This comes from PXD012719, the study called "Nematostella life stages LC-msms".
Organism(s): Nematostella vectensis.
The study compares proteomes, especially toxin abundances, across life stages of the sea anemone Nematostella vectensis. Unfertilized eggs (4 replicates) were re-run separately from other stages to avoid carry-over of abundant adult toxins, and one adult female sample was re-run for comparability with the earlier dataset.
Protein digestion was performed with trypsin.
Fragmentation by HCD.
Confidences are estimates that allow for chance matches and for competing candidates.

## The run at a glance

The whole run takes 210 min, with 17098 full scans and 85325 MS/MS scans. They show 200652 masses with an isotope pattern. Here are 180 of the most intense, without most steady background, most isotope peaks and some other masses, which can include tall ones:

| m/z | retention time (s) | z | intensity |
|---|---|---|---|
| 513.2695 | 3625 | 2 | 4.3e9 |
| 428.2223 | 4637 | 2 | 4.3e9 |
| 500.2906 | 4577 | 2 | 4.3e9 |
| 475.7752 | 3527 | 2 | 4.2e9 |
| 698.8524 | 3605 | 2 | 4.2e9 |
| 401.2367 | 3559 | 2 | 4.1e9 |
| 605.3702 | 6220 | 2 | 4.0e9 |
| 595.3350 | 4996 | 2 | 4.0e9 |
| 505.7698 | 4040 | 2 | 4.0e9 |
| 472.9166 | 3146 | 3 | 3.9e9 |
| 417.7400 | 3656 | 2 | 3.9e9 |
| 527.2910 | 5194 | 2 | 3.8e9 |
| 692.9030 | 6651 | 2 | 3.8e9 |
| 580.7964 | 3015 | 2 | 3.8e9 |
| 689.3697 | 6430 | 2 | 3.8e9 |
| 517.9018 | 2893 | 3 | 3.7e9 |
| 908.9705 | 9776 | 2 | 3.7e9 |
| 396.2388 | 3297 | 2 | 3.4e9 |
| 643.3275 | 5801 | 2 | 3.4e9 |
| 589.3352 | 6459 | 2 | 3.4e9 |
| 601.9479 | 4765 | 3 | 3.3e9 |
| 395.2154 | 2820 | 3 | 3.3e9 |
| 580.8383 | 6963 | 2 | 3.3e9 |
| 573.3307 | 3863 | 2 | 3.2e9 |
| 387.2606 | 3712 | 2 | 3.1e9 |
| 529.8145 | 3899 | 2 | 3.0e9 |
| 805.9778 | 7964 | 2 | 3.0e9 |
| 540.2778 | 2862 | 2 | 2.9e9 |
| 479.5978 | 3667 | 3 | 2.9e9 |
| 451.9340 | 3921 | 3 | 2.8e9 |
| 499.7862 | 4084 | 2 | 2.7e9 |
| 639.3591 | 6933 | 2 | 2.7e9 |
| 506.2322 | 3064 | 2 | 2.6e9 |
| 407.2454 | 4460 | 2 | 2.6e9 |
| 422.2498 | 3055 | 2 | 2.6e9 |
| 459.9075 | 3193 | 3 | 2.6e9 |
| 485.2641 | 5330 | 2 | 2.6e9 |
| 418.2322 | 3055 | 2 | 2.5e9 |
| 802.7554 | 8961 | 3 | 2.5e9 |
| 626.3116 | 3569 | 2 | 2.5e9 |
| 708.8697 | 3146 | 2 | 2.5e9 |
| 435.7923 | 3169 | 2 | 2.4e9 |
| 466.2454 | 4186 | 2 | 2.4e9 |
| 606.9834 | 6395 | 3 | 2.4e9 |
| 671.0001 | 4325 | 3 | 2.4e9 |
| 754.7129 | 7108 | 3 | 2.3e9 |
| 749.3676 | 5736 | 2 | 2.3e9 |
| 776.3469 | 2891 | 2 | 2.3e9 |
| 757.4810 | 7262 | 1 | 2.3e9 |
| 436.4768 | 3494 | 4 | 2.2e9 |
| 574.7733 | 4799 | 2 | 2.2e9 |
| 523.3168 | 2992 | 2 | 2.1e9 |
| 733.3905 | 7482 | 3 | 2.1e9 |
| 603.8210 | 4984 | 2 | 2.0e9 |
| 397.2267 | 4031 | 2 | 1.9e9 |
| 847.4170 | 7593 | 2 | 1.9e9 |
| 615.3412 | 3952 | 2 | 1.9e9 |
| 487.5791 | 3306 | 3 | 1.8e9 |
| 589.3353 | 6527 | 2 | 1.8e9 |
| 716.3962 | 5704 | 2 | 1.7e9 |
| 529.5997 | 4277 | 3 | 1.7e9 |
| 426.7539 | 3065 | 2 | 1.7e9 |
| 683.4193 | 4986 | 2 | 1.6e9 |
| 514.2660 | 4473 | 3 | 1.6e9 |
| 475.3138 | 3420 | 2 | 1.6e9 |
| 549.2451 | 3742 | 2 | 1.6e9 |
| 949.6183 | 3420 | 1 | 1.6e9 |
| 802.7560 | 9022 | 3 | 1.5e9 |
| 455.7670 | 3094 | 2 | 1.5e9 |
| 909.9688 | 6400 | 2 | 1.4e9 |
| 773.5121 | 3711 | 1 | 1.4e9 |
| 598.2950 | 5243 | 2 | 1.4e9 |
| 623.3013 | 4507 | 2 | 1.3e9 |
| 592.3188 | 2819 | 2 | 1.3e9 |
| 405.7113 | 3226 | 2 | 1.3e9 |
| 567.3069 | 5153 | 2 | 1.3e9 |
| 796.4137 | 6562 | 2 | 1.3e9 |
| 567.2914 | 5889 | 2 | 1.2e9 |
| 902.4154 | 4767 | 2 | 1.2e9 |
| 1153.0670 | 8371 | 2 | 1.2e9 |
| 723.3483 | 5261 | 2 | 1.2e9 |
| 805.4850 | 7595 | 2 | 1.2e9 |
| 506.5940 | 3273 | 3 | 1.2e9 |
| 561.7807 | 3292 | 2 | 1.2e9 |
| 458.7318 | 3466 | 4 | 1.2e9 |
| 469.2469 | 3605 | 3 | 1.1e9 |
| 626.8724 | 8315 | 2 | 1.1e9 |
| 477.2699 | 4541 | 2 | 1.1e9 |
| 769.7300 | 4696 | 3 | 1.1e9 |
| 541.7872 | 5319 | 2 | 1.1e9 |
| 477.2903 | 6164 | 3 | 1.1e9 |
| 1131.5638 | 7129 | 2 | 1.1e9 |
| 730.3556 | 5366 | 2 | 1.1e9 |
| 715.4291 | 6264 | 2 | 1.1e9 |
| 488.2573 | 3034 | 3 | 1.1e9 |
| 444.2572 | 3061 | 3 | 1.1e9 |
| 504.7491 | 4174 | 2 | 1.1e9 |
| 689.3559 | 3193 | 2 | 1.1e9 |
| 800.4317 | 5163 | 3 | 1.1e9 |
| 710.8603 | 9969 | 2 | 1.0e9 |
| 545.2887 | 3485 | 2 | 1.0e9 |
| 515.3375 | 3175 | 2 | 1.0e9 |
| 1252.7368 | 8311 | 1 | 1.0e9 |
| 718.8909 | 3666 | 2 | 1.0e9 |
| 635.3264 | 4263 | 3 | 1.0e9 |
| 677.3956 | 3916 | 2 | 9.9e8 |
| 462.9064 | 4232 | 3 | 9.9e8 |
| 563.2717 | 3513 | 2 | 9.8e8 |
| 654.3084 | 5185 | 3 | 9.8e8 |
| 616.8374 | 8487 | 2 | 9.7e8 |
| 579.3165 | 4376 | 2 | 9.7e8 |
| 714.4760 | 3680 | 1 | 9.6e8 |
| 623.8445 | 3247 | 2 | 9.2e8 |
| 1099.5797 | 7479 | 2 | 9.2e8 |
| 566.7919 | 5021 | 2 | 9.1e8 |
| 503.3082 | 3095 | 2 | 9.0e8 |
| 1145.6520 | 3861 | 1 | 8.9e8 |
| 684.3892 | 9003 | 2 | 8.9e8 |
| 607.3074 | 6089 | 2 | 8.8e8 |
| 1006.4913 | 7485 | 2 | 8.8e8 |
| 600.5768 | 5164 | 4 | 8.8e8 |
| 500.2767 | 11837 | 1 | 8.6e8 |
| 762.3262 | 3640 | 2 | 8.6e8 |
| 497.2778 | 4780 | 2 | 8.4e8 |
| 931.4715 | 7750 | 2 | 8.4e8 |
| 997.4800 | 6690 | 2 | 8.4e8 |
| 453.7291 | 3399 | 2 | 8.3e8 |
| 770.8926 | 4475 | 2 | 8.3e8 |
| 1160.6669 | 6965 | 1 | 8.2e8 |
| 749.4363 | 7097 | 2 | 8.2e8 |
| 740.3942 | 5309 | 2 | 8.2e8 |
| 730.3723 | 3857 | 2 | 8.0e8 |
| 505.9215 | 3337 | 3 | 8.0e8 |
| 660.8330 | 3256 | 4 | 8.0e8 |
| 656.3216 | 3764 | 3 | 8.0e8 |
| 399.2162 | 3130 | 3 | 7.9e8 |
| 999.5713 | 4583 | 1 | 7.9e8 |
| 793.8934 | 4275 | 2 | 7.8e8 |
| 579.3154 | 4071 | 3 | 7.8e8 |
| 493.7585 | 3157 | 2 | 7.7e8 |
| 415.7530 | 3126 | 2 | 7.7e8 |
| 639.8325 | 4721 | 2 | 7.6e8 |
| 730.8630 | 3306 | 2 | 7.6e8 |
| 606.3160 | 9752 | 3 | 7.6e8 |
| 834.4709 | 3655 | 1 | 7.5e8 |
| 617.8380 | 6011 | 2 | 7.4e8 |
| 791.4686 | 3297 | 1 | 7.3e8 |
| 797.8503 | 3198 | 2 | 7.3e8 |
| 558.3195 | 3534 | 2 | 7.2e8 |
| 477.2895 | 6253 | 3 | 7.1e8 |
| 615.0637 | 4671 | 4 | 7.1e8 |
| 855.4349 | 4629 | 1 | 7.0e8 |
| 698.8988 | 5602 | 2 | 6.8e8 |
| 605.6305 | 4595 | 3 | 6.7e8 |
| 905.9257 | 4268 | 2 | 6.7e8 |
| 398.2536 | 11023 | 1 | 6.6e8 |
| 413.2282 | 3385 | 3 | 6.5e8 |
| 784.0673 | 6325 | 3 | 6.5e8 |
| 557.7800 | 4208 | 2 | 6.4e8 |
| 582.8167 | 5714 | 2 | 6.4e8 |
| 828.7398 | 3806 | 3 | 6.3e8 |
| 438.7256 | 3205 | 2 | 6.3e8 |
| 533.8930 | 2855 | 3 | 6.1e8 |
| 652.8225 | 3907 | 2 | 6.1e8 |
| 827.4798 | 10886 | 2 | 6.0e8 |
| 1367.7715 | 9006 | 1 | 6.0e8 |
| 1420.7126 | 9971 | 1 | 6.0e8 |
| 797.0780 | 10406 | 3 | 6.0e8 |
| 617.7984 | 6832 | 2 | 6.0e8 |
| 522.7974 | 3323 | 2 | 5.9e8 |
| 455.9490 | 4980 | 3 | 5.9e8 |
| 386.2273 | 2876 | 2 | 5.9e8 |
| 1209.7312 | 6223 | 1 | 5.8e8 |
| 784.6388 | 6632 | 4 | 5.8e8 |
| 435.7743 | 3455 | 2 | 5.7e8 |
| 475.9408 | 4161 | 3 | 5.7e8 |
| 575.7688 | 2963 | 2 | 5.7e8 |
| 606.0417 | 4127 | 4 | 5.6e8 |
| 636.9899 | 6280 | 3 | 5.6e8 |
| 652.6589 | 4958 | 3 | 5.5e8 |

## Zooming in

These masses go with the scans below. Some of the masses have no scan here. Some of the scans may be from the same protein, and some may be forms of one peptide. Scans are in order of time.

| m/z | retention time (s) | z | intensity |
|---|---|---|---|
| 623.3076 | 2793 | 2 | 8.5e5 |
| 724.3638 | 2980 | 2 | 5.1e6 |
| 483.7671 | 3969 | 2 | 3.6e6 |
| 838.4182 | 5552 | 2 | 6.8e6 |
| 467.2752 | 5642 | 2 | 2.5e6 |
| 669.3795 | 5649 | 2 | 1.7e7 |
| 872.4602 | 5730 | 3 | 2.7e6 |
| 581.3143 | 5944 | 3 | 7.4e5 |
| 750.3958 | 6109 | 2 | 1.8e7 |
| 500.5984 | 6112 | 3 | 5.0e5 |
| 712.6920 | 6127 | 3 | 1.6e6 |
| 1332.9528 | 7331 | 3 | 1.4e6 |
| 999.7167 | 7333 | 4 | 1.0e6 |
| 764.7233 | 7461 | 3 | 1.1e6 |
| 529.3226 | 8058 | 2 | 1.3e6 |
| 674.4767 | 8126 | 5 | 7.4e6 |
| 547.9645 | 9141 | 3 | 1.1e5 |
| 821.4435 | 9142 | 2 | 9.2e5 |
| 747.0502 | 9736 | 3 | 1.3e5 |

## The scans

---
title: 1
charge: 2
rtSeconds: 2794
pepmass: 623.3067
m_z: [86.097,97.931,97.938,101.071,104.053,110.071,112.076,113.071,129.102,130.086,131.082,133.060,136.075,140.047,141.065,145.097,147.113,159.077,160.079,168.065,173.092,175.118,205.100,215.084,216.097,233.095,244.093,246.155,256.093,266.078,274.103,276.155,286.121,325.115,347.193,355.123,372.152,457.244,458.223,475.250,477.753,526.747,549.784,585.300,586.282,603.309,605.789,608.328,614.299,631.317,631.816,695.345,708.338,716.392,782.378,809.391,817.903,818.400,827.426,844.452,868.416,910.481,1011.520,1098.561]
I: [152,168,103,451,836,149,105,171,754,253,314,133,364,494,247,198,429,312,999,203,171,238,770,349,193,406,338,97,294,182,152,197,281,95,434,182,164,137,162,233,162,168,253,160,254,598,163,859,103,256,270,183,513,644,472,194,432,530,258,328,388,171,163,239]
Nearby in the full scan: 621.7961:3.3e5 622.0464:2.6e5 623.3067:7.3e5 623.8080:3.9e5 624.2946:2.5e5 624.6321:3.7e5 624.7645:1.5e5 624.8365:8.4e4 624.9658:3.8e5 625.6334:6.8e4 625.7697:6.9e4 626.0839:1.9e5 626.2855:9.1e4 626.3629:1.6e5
Leading candidate: GTDQQIQQAEK (prob. 0.99)
Source protein: K Homology domain-containing protein (NEMVEDRAFT_v1g244532, A7SDL7)
Assigned peaks:
147.113,y1
276.155,y2
347.193,y3
475.250,y4
603.309,y5
716.392,y6
844.452,y7
159.077,b2
274.103,b3
129.102,y1-H2O
130.086,y1-NH3
457.244,y4-H2O
458.223,y4-NH3
585.300,y5-H2O
586.282,y5-NH3
827.426,y7-NH3
477.753,y8-H2O(2+)
141.065,b2-H2O
256.093,b3-H2O
131.082,a2
614.299,precursor-H2O(2+)
372.152,int(DQQ)
86.097,immonium L/I
101.071,immonium Q

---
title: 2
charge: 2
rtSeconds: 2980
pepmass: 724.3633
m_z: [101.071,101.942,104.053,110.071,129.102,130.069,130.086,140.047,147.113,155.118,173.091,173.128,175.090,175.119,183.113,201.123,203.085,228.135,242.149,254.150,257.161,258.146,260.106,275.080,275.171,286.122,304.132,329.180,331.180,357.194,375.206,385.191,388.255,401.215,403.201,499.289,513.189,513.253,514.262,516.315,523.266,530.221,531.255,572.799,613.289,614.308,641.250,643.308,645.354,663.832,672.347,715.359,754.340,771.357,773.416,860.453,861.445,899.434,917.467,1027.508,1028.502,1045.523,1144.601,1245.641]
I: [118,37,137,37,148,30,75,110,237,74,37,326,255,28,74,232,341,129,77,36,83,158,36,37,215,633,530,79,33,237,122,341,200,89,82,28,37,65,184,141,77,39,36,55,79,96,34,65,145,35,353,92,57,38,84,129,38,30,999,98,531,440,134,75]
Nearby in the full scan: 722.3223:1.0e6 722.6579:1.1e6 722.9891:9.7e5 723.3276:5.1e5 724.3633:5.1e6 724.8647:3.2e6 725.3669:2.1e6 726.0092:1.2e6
Leading candidate: MATVQGSQEQIQK (prob. 0.99)
Source protein: K Homology domain-containing protein (NEMVEDRAFT_v1g244532, A7SDL7)
Assigned peaks:
147.113,y1
275.171,y2
388.255,y3
516.315,y4
645.354,y5
773.416,y6
860.453,y7
917.467,y8
1045.523,y9
523.266,y9(2+)
1144.601,y10
572.799,y10(2+)
1245.641,y11
203.085,b2
304.132,b3
403.201,b4
531.255,b5
129.102,y1-H2O
130.086,y1-NH3
257.161,y2-H2O
258.146,y2-NH3
499.289,y4-NH3
1027.508,y9-H2O
1028.502,y9-NH3
514.262,y9-H2O(2+)
286.122,b3-H2O
385.191,b4-H2O
513.253,b5-H2O
175.090,a2
375.206,a4
715.359,precursor-H2O(2+)
173.091,int(AT)
173.128,int(TV-CO)
183.113,int(TV-H2O)
201.123,int(TV)
228.135,int(VQ)
242.149,int(QI)
329.180,int(TVQ)
101.071,immonium Q
104.053,immonium M

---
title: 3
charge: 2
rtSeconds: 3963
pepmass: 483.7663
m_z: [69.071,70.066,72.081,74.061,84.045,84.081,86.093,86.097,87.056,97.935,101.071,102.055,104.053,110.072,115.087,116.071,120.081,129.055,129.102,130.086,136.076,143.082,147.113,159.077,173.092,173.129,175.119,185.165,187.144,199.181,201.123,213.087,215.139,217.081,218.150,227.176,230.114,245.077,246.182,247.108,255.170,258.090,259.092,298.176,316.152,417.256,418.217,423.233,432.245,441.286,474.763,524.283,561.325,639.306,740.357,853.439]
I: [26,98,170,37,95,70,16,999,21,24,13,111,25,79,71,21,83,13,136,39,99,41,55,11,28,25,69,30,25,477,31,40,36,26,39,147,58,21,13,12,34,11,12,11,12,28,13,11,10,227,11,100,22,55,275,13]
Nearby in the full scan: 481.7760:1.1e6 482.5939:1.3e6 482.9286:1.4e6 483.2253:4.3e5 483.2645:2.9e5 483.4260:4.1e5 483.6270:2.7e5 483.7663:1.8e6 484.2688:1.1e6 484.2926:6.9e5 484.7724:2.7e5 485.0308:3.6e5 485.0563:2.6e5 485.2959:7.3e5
Leading candidate: LITDTTFR (prob. 0.99)
Source protein: Pyruvate carboxylase (NEMVEDRAFT_v1g178585, A7RIZ1)
Assigned peaks:
175.119,y1
423.233,y3
524.283,y4
639.306,y5
740.357,y6
853.439,y7
227.176,b2
418.217,y7-H2O(2+)
199.181,a2
474.763,precursor-H2O(2+)
187.144,int(IT-CO)
215.139,int(IT)
217.081,int(TD)
74.061,immonium T
86.097,immonium L/I
120.081,immonium F

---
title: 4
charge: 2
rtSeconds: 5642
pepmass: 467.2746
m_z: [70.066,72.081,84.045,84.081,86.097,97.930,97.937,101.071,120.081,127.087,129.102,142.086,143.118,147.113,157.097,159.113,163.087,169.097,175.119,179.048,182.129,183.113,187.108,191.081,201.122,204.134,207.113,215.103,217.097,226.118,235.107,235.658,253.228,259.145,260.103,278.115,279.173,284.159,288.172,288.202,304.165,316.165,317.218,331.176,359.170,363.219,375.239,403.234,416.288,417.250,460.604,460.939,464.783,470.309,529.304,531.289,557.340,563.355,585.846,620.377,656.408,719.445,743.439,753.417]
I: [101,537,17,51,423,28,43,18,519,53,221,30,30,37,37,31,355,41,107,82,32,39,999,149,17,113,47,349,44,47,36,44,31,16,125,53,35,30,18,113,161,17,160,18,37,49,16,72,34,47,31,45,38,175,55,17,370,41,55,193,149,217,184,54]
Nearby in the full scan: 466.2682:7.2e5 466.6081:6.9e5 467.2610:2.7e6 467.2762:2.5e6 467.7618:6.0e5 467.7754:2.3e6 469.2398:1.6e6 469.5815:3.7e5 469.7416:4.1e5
Leading candidate: DVVGFVIGK (prob. 0.99)
Source protein: K Homology domain-containing protein (NEMVEDRAFT_v1g244532, A7SDL7)
Assigned peaks:
147.113,y1
204.134,y2
317.218,y3
416.288,y4
563.355,y5
620.377,y6
719.445,y7
215.103,b2
129.102,y1-H2O
187.108,a2
157.097,int(VG)
304.165,int(VGF)
403.234,int(VVGF)
417.250,int(GFVI)
72.081,immonium V
84.081,immonium K-NH3
86.097,immonium L/I
120.081,immonium F

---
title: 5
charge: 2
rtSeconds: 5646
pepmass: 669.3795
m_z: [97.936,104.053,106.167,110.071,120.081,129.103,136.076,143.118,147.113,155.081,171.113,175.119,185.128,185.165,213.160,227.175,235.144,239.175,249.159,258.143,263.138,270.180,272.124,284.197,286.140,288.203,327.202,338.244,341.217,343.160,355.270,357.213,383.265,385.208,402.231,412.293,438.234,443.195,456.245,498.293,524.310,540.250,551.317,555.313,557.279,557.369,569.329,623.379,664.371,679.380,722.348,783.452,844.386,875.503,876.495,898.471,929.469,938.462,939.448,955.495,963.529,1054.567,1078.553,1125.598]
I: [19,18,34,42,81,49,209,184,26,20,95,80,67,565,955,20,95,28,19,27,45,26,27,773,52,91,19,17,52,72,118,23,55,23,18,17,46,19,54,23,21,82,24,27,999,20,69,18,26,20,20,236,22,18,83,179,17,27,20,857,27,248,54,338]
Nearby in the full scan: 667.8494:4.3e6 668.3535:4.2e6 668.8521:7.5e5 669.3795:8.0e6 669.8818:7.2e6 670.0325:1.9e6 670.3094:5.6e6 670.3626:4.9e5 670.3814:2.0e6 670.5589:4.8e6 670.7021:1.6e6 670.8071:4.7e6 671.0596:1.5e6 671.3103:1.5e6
Leading candidate: VLAVGDLLPNGNR (prob. 0.99)
Source protein: Pyruvate carboxylase (NEMVEDRAFT_v1g178585, A7RIZ1)
Assigned peaks:
175.119,y1
557.279,y5
783.452,y7
898.471,y8
955.495,y9
1054.567,y10
1125.598,y11
213.160,b2
284.197,b3
383.265,b4
555.313,b6
443.195,y4-NH3
540.250,y5-NH3
938.462,y9-NH3
185.165,a2
355.270,a4
143.118,int(AV-CO)
171.113,int(AV)
185.128,int(LA)
227.175,int(LL)
272.124,int(VGD)
286.140,int(GDL)
341.217,int(LAVG)
343.160,int(AVGD)
385.208,int(VGDL)

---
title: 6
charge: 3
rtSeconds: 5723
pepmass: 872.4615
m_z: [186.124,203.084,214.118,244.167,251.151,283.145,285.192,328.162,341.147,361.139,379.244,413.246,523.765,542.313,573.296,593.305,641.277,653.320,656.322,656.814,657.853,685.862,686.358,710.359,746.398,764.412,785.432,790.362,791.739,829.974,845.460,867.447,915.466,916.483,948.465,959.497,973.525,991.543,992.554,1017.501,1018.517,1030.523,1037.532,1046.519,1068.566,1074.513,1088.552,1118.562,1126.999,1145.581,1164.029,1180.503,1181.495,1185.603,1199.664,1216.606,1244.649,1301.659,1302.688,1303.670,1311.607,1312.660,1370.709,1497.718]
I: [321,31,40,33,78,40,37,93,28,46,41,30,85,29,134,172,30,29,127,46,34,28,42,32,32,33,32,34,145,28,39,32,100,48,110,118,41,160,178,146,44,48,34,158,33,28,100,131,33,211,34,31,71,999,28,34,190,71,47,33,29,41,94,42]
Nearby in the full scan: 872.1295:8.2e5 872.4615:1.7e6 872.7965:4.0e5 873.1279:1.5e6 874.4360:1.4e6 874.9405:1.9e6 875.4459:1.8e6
Leading candidate: KLHYEIMMVVGKPAGDVIC[Carbamidomethyl]QVAR selected as M+1 (prob. 0.99)
Source protein: UspA domain-containing protein (NEMVEDRAFT_v1g130660, A7ST34)
Assigned peaks:
746.398,y6
845.460,y7
1017.501,y9
1088.552,y10
1185.603,y11
593.305,y11(2+)
1370.709,y13
685.862,y13(2+)
1118.562,y20(2+)
379.244,b3
542.313,b4
915.466,b7
1046.519,b8
523.765,b8(2+)
1145.581,b9
573.296,b9(2+)
1244.649,b10
1301.659,b11
991.543,b18(2+)
1018.517,a8
186.124,int(GK)
251.151,int(LH)
285.192,int(VGK)
341.147,int(PAGD)
686.358,y13(2+) M+1

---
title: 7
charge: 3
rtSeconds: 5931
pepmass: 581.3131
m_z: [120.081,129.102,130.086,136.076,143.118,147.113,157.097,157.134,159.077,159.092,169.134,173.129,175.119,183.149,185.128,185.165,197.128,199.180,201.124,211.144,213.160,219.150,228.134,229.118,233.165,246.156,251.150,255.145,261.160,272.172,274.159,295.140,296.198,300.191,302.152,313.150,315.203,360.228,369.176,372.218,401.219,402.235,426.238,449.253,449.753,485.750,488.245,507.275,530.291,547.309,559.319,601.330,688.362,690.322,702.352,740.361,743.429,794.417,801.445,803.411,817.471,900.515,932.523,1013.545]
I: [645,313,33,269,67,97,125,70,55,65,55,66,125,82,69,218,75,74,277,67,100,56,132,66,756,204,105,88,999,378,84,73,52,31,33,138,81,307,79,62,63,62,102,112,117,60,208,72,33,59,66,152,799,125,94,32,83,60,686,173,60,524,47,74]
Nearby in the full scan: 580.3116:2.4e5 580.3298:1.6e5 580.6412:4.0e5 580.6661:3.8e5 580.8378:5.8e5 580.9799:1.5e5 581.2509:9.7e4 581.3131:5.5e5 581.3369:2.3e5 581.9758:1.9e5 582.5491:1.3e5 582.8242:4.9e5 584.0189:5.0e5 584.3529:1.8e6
Leading candidate: ADISIVEPIIC[Carbamidomethyl]QSPAK selected as M+1 (prob. 0.90)
Source protein: Right handed beta helix domain-containing protein (NEMVEDRAFT_v1g170503, A7SGU4)
Assigned peaks:
147.113,y1
315.203,y3
402.235,y4
530.291,y5
690.322,y6
803.411,y7
1013.545,y9
507.275,y9(2+)
129.102,y1-H2O
130.086,y1-NH3
201.124,y2-NH3
369.176,b4-H2O
159.077,a2

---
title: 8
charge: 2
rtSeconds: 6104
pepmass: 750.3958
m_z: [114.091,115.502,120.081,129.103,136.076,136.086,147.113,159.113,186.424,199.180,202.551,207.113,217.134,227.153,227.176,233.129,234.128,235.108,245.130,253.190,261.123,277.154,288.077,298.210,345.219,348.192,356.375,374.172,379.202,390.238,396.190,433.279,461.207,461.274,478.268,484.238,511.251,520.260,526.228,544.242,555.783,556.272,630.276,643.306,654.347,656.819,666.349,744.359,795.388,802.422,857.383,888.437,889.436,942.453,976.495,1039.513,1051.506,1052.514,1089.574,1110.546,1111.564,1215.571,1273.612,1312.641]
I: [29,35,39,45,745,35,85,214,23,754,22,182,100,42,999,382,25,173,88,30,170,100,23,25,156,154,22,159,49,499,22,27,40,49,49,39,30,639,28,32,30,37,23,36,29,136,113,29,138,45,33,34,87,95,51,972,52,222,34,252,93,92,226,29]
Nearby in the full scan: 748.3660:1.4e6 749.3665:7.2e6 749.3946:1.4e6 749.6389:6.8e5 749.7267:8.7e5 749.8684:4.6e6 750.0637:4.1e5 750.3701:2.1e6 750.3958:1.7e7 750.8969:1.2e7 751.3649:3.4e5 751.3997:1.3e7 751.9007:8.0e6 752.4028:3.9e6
Leading candidate: LLYAPFESTVTMK (prob. 0.99)
Source protein: Pyruvate carboxylase (NEMVEDRAFT_v1g178585, A7RIZ1)
Assigned peaks:
147.113,y1
379.202,y3
478.268,y4
666.349,y6
795.388,y7
942.453,y8
1039.513,y9
520.260,y9(2+)
1110.546,y10
555.783,y10(2+)
1273.612,y11
227.176,b2
390.238,b3
461.274,b4
129.103,y1-H2O
261.123,y2-NH3
511.251,y9-H2O(2+)
199.180,a2
433.279,a4
207.113,int(YA-CO)
217.134,int(PF-CO)
235.108,int(YA)
245.130,int(PF)
277.154,int(LY)
348.192,int(LYA)
374.172,int(PFE)
120.081,immonium F
136.076,immonium Y

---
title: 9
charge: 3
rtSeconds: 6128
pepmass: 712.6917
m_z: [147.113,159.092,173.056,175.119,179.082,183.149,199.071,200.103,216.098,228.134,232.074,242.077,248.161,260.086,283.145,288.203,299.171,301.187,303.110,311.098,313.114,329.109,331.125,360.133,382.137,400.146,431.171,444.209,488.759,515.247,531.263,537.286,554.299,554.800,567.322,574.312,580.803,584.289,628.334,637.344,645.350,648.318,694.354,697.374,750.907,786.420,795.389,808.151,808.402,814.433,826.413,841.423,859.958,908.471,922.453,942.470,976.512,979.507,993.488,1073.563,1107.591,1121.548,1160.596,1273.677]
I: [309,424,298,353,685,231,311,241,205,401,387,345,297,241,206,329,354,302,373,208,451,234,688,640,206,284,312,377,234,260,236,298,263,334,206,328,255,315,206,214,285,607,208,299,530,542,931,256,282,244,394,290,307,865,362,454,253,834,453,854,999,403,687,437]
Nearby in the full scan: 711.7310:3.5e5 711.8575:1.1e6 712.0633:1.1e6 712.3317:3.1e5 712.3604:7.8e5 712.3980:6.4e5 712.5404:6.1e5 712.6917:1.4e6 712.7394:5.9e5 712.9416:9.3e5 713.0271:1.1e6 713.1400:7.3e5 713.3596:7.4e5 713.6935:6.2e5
Leading candidate: DGSSAFAGAVISPHYDSLLTK (prob. 0.99)
Source protein: Pyruvate carboxylase (NEMVEDRAFT_v1g178585, A7RIZ1)
Assigned peaks:
147.113,y1
248.161,y2
976.512,y8
488.759,y8(2+)
1073.563,y9
537.286,y9(2+)
1160.596,y10
580.803,y10(2+)
1273.677,y11
637.344,y11(2+)
750.907,y14(2+)
786.420,y15(2+)
859.958,y16(2+)
173.056,b2
260.086,b3
628.334,y11-H2O(2+)
242.077,b3-H2O
329.109,b4-H2O
400.146,b5-H2O
200.103,int(AGA)
228.134,int(GAV)
299.171,int(AGAV)

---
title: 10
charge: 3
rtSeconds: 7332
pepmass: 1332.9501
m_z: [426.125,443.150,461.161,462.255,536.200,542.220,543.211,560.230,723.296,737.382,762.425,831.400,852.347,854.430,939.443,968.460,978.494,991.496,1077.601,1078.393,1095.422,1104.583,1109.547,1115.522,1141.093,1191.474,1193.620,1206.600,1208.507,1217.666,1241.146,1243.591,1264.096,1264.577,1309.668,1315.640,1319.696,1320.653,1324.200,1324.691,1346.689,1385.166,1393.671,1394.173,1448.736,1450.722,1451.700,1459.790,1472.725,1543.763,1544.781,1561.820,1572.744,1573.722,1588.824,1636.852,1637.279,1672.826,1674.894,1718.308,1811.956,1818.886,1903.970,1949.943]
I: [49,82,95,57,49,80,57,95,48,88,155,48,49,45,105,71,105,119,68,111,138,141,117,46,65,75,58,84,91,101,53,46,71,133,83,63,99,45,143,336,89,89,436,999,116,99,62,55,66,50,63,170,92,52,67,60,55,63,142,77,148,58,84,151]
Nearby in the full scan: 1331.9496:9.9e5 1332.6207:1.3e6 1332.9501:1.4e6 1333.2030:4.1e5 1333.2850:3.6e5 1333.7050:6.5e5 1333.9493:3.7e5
Leading candidate: SGNSDVYENEIPGGQYTN[Deamidated]LHFQAYSLGLSDQFSDIK selected as M+2 (prob. 0.70); else SGNSDVYENEIPGGQ[Deamidated]YTNLHFQAYSLGLSDQFSDIK selected as M+2 (prob. 0.15)
Source protein: Pyruvate carboxylase (NEMVEDRAFT_v1g178585, A7RIZ1)
Assigned peaks for the leading candidate:
462.255,y4
737.382,y6
939.443,y8
1109.547,y10
1309.668,y12
1472.725,y13
1543.763,y14
1818.886,y16
1394.173,y25(2+)
1450.722,y26(2+)
1718.308,y30(2+)
461.161,b5
560.230,b6
723.296,b7
852.347,b8
1095.422,b10
1208.507,b11
1385.166,y25-H2O(2+)
443.150,b5-H2O
542.220,b6-H2O
543.211,b6-NH3
1078.393,b10-NH3
1191.474,b11-NH3
536.200,int(YENE)

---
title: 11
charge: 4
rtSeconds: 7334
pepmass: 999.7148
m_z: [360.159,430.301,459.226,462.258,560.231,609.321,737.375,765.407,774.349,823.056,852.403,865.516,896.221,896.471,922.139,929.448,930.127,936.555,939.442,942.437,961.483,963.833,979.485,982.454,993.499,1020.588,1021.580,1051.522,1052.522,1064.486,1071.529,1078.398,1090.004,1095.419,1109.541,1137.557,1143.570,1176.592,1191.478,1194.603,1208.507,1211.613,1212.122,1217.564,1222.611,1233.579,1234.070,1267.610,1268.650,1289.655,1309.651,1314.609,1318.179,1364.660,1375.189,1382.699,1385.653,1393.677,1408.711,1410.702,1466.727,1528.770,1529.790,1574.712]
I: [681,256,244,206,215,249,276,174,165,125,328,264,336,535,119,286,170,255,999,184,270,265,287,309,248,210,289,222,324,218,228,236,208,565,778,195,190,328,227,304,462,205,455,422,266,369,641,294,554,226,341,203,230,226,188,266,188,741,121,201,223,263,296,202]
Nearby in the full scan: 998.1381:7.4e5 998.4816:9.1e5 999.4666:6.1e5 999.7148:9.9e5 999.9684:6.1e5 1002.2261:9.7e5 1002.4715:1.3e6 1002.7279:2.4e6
Leading candidate: SGNSDVYENEIPGGQYTNLHFQAYSLGLSDQFSDIK selected as M+2 (prob. 0.80)
Source protein: Pyruvate carboxylase (NEMVEDRAFT_v1g178585, A7RIZ1), if the peptide is right
Assigned peaks:
462.258,y4
609.321,y5
737.375,y6
852.403,y7
939.442,y8
1052.522,y9
1109.541,y10
1222.611,y11
1309.651,y12
1393.677,y25(2+)
929.448,y25(3+)
560.231,b6
1095.419,b10
1208.507,b11
1078.398,b10-NH3
1191.478,b11-NH3

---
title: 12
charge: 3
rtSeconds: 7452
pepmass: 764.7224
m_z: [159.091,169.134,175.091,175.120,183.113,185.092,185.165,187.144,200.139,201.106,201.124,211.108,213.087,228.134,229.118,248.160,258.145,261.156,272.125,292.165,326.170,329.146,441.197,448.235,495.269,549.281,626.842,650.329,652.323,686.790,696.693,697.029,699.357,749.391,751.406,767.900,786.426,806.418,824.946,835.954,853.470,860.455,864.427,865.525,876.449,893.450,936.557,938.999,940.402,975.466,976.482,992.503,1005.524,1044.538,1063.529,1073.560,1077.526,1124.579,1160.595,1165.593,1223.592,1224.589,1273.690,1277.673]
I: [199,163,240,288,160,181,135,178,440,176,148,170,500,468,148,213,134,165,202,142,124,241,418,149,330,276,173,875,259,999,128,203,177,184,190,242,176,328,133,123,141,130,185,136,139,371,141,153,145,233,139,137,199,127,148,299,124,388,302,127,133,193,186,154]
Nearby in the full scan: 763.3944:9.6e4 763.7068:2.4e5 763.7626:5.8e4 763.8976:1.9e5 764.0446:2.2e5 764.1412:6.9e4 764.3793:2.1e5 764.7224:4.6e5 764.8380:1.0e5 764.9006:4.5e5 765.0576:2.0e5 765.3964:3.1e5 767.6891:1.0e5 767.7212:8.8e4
Leading candidate: [Carbamyl]-LDGSSAFAGAVISPHYDSLLTK (prob. 0.35)
Source protein: Pyruvate carboxylase (NEMVEDRAFT_v1g178585, A7RIZ1), if the peptide is right
Assigned peaks:
248.160,y2
1073.560,y9
1160.595,y10
1273.690,y11
786.426,y15(2+)
938.999,y18(2+)
272.125,b2
329.146,b3

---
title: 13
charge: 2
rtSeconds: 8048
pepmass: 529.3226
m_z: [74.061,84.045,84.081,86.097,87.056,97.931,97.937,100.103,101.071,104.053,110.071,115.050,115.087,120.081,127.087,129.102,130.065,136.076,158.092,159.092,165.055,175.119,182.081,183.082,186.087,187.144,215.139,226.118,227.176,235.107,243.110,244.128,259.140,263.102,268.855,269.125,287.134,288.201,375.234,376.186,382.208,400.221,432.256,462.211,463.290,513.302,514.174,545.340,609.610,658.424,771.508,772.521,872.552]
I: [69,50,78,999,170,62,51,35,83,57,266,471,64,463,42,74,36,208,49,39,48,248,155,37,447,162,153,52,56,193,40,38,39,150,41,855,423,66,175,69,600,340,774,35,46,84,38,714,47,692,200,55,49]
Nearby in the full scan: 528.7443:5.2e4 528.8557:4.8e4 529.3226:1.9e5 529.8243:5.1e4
Leading candidate: [Carbamyl]-AATLLIGSLR (prob. 0.90)
Source protein: Pyruvate carboxylase (NEMVEDRAFT_v1g178585, A7RIZ1)
Assigned peaks:
175.119,y1
288.201,y2
375.234,y3
432.256,y4
545.340,y5
658.424,y6
771.508,y7
872.552,y8
115.050,b1
186.087,b2
287.134,b3
400.221,b4
513.302,b5
463.290,y9-H2O(2+)
269.125,b3-H2O
382.208,b4-H2O
87.056,a1
158.092,a2
259.140,a3
187.144,int(TL-CO)
215.139,int(TL)
227.176,int(LL)
74.061,immonium T
86.097,immonium L/I

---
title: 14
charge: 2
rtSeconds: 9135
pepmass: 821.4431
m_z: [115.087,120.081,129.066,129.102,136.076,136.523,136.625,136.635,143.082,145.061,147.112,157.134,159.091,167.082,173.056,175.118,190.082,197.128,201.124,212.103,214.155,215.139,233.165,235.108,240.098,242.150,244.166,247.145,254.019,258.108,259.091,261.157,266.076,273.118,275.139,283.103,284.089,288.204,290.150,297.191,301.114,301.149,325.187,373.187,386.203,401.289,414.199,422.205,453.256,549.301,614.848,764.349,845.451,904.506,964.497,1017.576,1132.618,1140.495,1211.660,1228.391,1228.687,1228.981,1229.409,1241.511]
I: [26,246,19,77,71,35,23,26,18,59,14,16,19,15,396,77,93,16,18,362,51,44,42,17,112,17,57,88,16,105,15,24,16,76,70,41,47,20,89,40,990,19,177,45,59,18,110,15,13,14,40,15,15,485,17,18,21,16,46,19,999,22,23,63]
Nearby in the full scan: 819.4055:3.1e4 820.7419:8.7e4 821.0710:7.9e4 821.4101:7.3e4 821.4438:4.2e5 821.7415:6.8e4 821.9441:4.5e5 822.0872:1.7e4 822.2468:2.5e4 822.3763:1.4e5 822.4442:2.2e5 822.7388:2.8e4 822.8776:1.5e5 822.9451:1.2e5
Leading candidate: [Carbamyl]-EQIPNIPFQMLLR (prob. 0.90)
Source protein: Pyruvate carboxylase (NEMVEDRAFT_v1g178585, A7RIZ1)
Assigned peaks:
175.118,y1
288.204,y2
401.289,y3
904.506,y7
1228.687,y10
614.848,y10(2+)
173.056,b1
301.114,b2
414.199,b3
1211.660,y10-NH3
283.103,b2-H2O
284.089,b2-NH3
964.497,b8-H2O
145.061,a1
273.118,a2
386.203,a3
212.103,int(PN)
214.155,int(QI-CO)
242.150,int(QI)
325.187,int(IPN)
373.187,int(PFQ)
120.081,immonium F

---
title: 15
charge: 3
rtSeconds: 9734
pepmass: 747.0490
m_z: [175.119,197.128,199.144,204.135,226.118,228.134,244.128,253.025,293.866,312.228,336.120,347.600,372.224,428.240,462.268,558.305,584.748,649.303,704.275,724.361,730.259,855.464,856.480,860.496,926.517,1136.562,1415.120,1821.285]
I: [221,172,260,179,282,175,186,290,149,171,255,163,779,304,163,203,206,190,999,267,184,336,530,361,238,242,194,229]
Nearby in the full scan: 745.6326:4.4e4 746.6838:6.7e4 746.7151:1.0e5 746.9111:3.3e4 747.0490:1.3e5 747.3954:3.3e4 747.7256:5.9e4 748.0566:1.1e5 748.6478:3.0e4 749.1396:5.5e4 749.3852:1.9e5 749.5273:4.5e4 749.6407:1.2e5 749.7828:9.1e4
Leading candidate: VVLMEDFMSFIAPTVWPAGK selected as M+1 (prob. 0.90)
Source protein: GDP-fucose protein O-fucosyltransferase 1 (NEMVEDRAFT_v1g187029, A7S8P6)
Assigned peaks:
204.135,y2
372.224,y4
558.305,y5
855.464,y8
428.240,y8(2+)
926.517,y9
199.144,b2
312.228,b3
226.118,int(PAG)

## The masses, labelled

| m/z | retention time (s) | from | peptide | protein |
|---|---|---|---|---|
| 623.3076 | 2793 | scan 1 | GTDQQIQQAEK | K Homology domain-containing protein (A7SDL7) |
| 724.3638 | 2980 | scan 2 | MATVQGSQEQIQK | K Homology domain-containing protein (A7SDL7) |
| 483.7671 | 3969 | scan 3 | LITDTTFR | Pyruvate carboxylase (A7RIZ1) |
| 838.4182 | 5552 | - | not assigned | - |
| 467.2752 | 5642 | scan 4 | DVVGFVIGK | K Homology domain-containing protein (A7SDL7) |
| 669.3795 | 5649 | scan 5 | VLAVGDLLPNGNR | Pyruvate carboxylase (A7RIZ1) |
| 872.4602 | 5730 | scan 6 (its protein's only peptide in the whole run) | KLHYEIMMVVGKPAGDVIC[Carbamidomethyl]QVAR selected as M+1 | UspA domain-containing protein (A7ST34) (rests on one peptide) |
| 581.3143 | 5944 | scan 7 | ADISIVEPIIC[Carbamidomethyl]QSPAK selected as M+1 | Right handed beta helix domain-containing protein (A7SGU4) |
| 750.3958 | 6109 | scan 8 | LLYAPFESTVTMK | Pyruvate carboxylase (A7RIZ1) |
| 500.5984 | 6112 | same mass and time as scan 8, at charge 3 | LLYAPFESTVTMK | Pyruvate carboxylase (A7RIZ1) |
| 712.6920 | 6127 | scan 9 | DGSSAFAGAVISPHYDSLLTK | Pyruvate carboxylase (A7RIZ1) |
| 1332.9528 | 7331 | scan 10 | SGNSDVYENEIPGGQYTN[Deamidated]LHFQAYSLGLSDQFSDIK selected as M+2 (uncertain) | Pyruvate carboxylase (A7RIZ1) |
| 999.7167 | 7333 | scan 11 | SGNSDVYENEIPGGQYTNLHFQAYSLGLSDQFSDIK selected as M+2 (uncertain) | Pyruvate carboxylase (A7RIZ1), if the peptide is right |
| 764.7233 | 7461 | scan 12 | [Carbamyl]-LDGSSAFAGAVISPHYDSLLTK (only a guess) | Pyruvate carboxylase (A7RIZ1), if the peptide is right |
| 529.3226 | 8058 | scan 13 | [Carbamyl]-AATLLIGSLR | Pyruvate carboxylase (A7RIZ1) |
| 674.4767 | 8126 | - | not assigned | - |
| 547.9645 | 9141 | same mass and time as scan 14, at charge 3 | [Carbamyl]-EQIPNIPFQMLLR | Pyruvate carboxylase (A7RIZ1) |
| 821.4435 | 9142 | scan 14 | [Carbamyl]-EQIPNIPFQMLLR | Pyruvate carboxylase (A7RIZ1) |
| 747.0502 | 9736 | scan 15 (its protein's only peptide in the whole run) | VVLMEDFMSFIAPTVWPAGK selected as M+1 | GDP-fucose protein O-fucosyltransferase 1 (A7S8P6) (rests on one peptide) |

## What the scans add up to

- Scans 1, 2 and 4: 3 peptides of K Homology domain-containing protein (NEMVEDRAFT_v1g244532, A7SDL7). These scans cover residues 353-361, 392-404 and 489-499 of its 688 residues.
- Scans 3, 5, 8, 9, 10, 13 and 14: 7 peptides of Pyruvate carboxylase (NEMVEDRAFT_v1g178585, A7RIZ1). These scans cover residues 421-441, 582-589, 650-662, 769-778, 861-909 and 1081-1093 of its 1200 residues. Scans 11 and 12 may belong here too.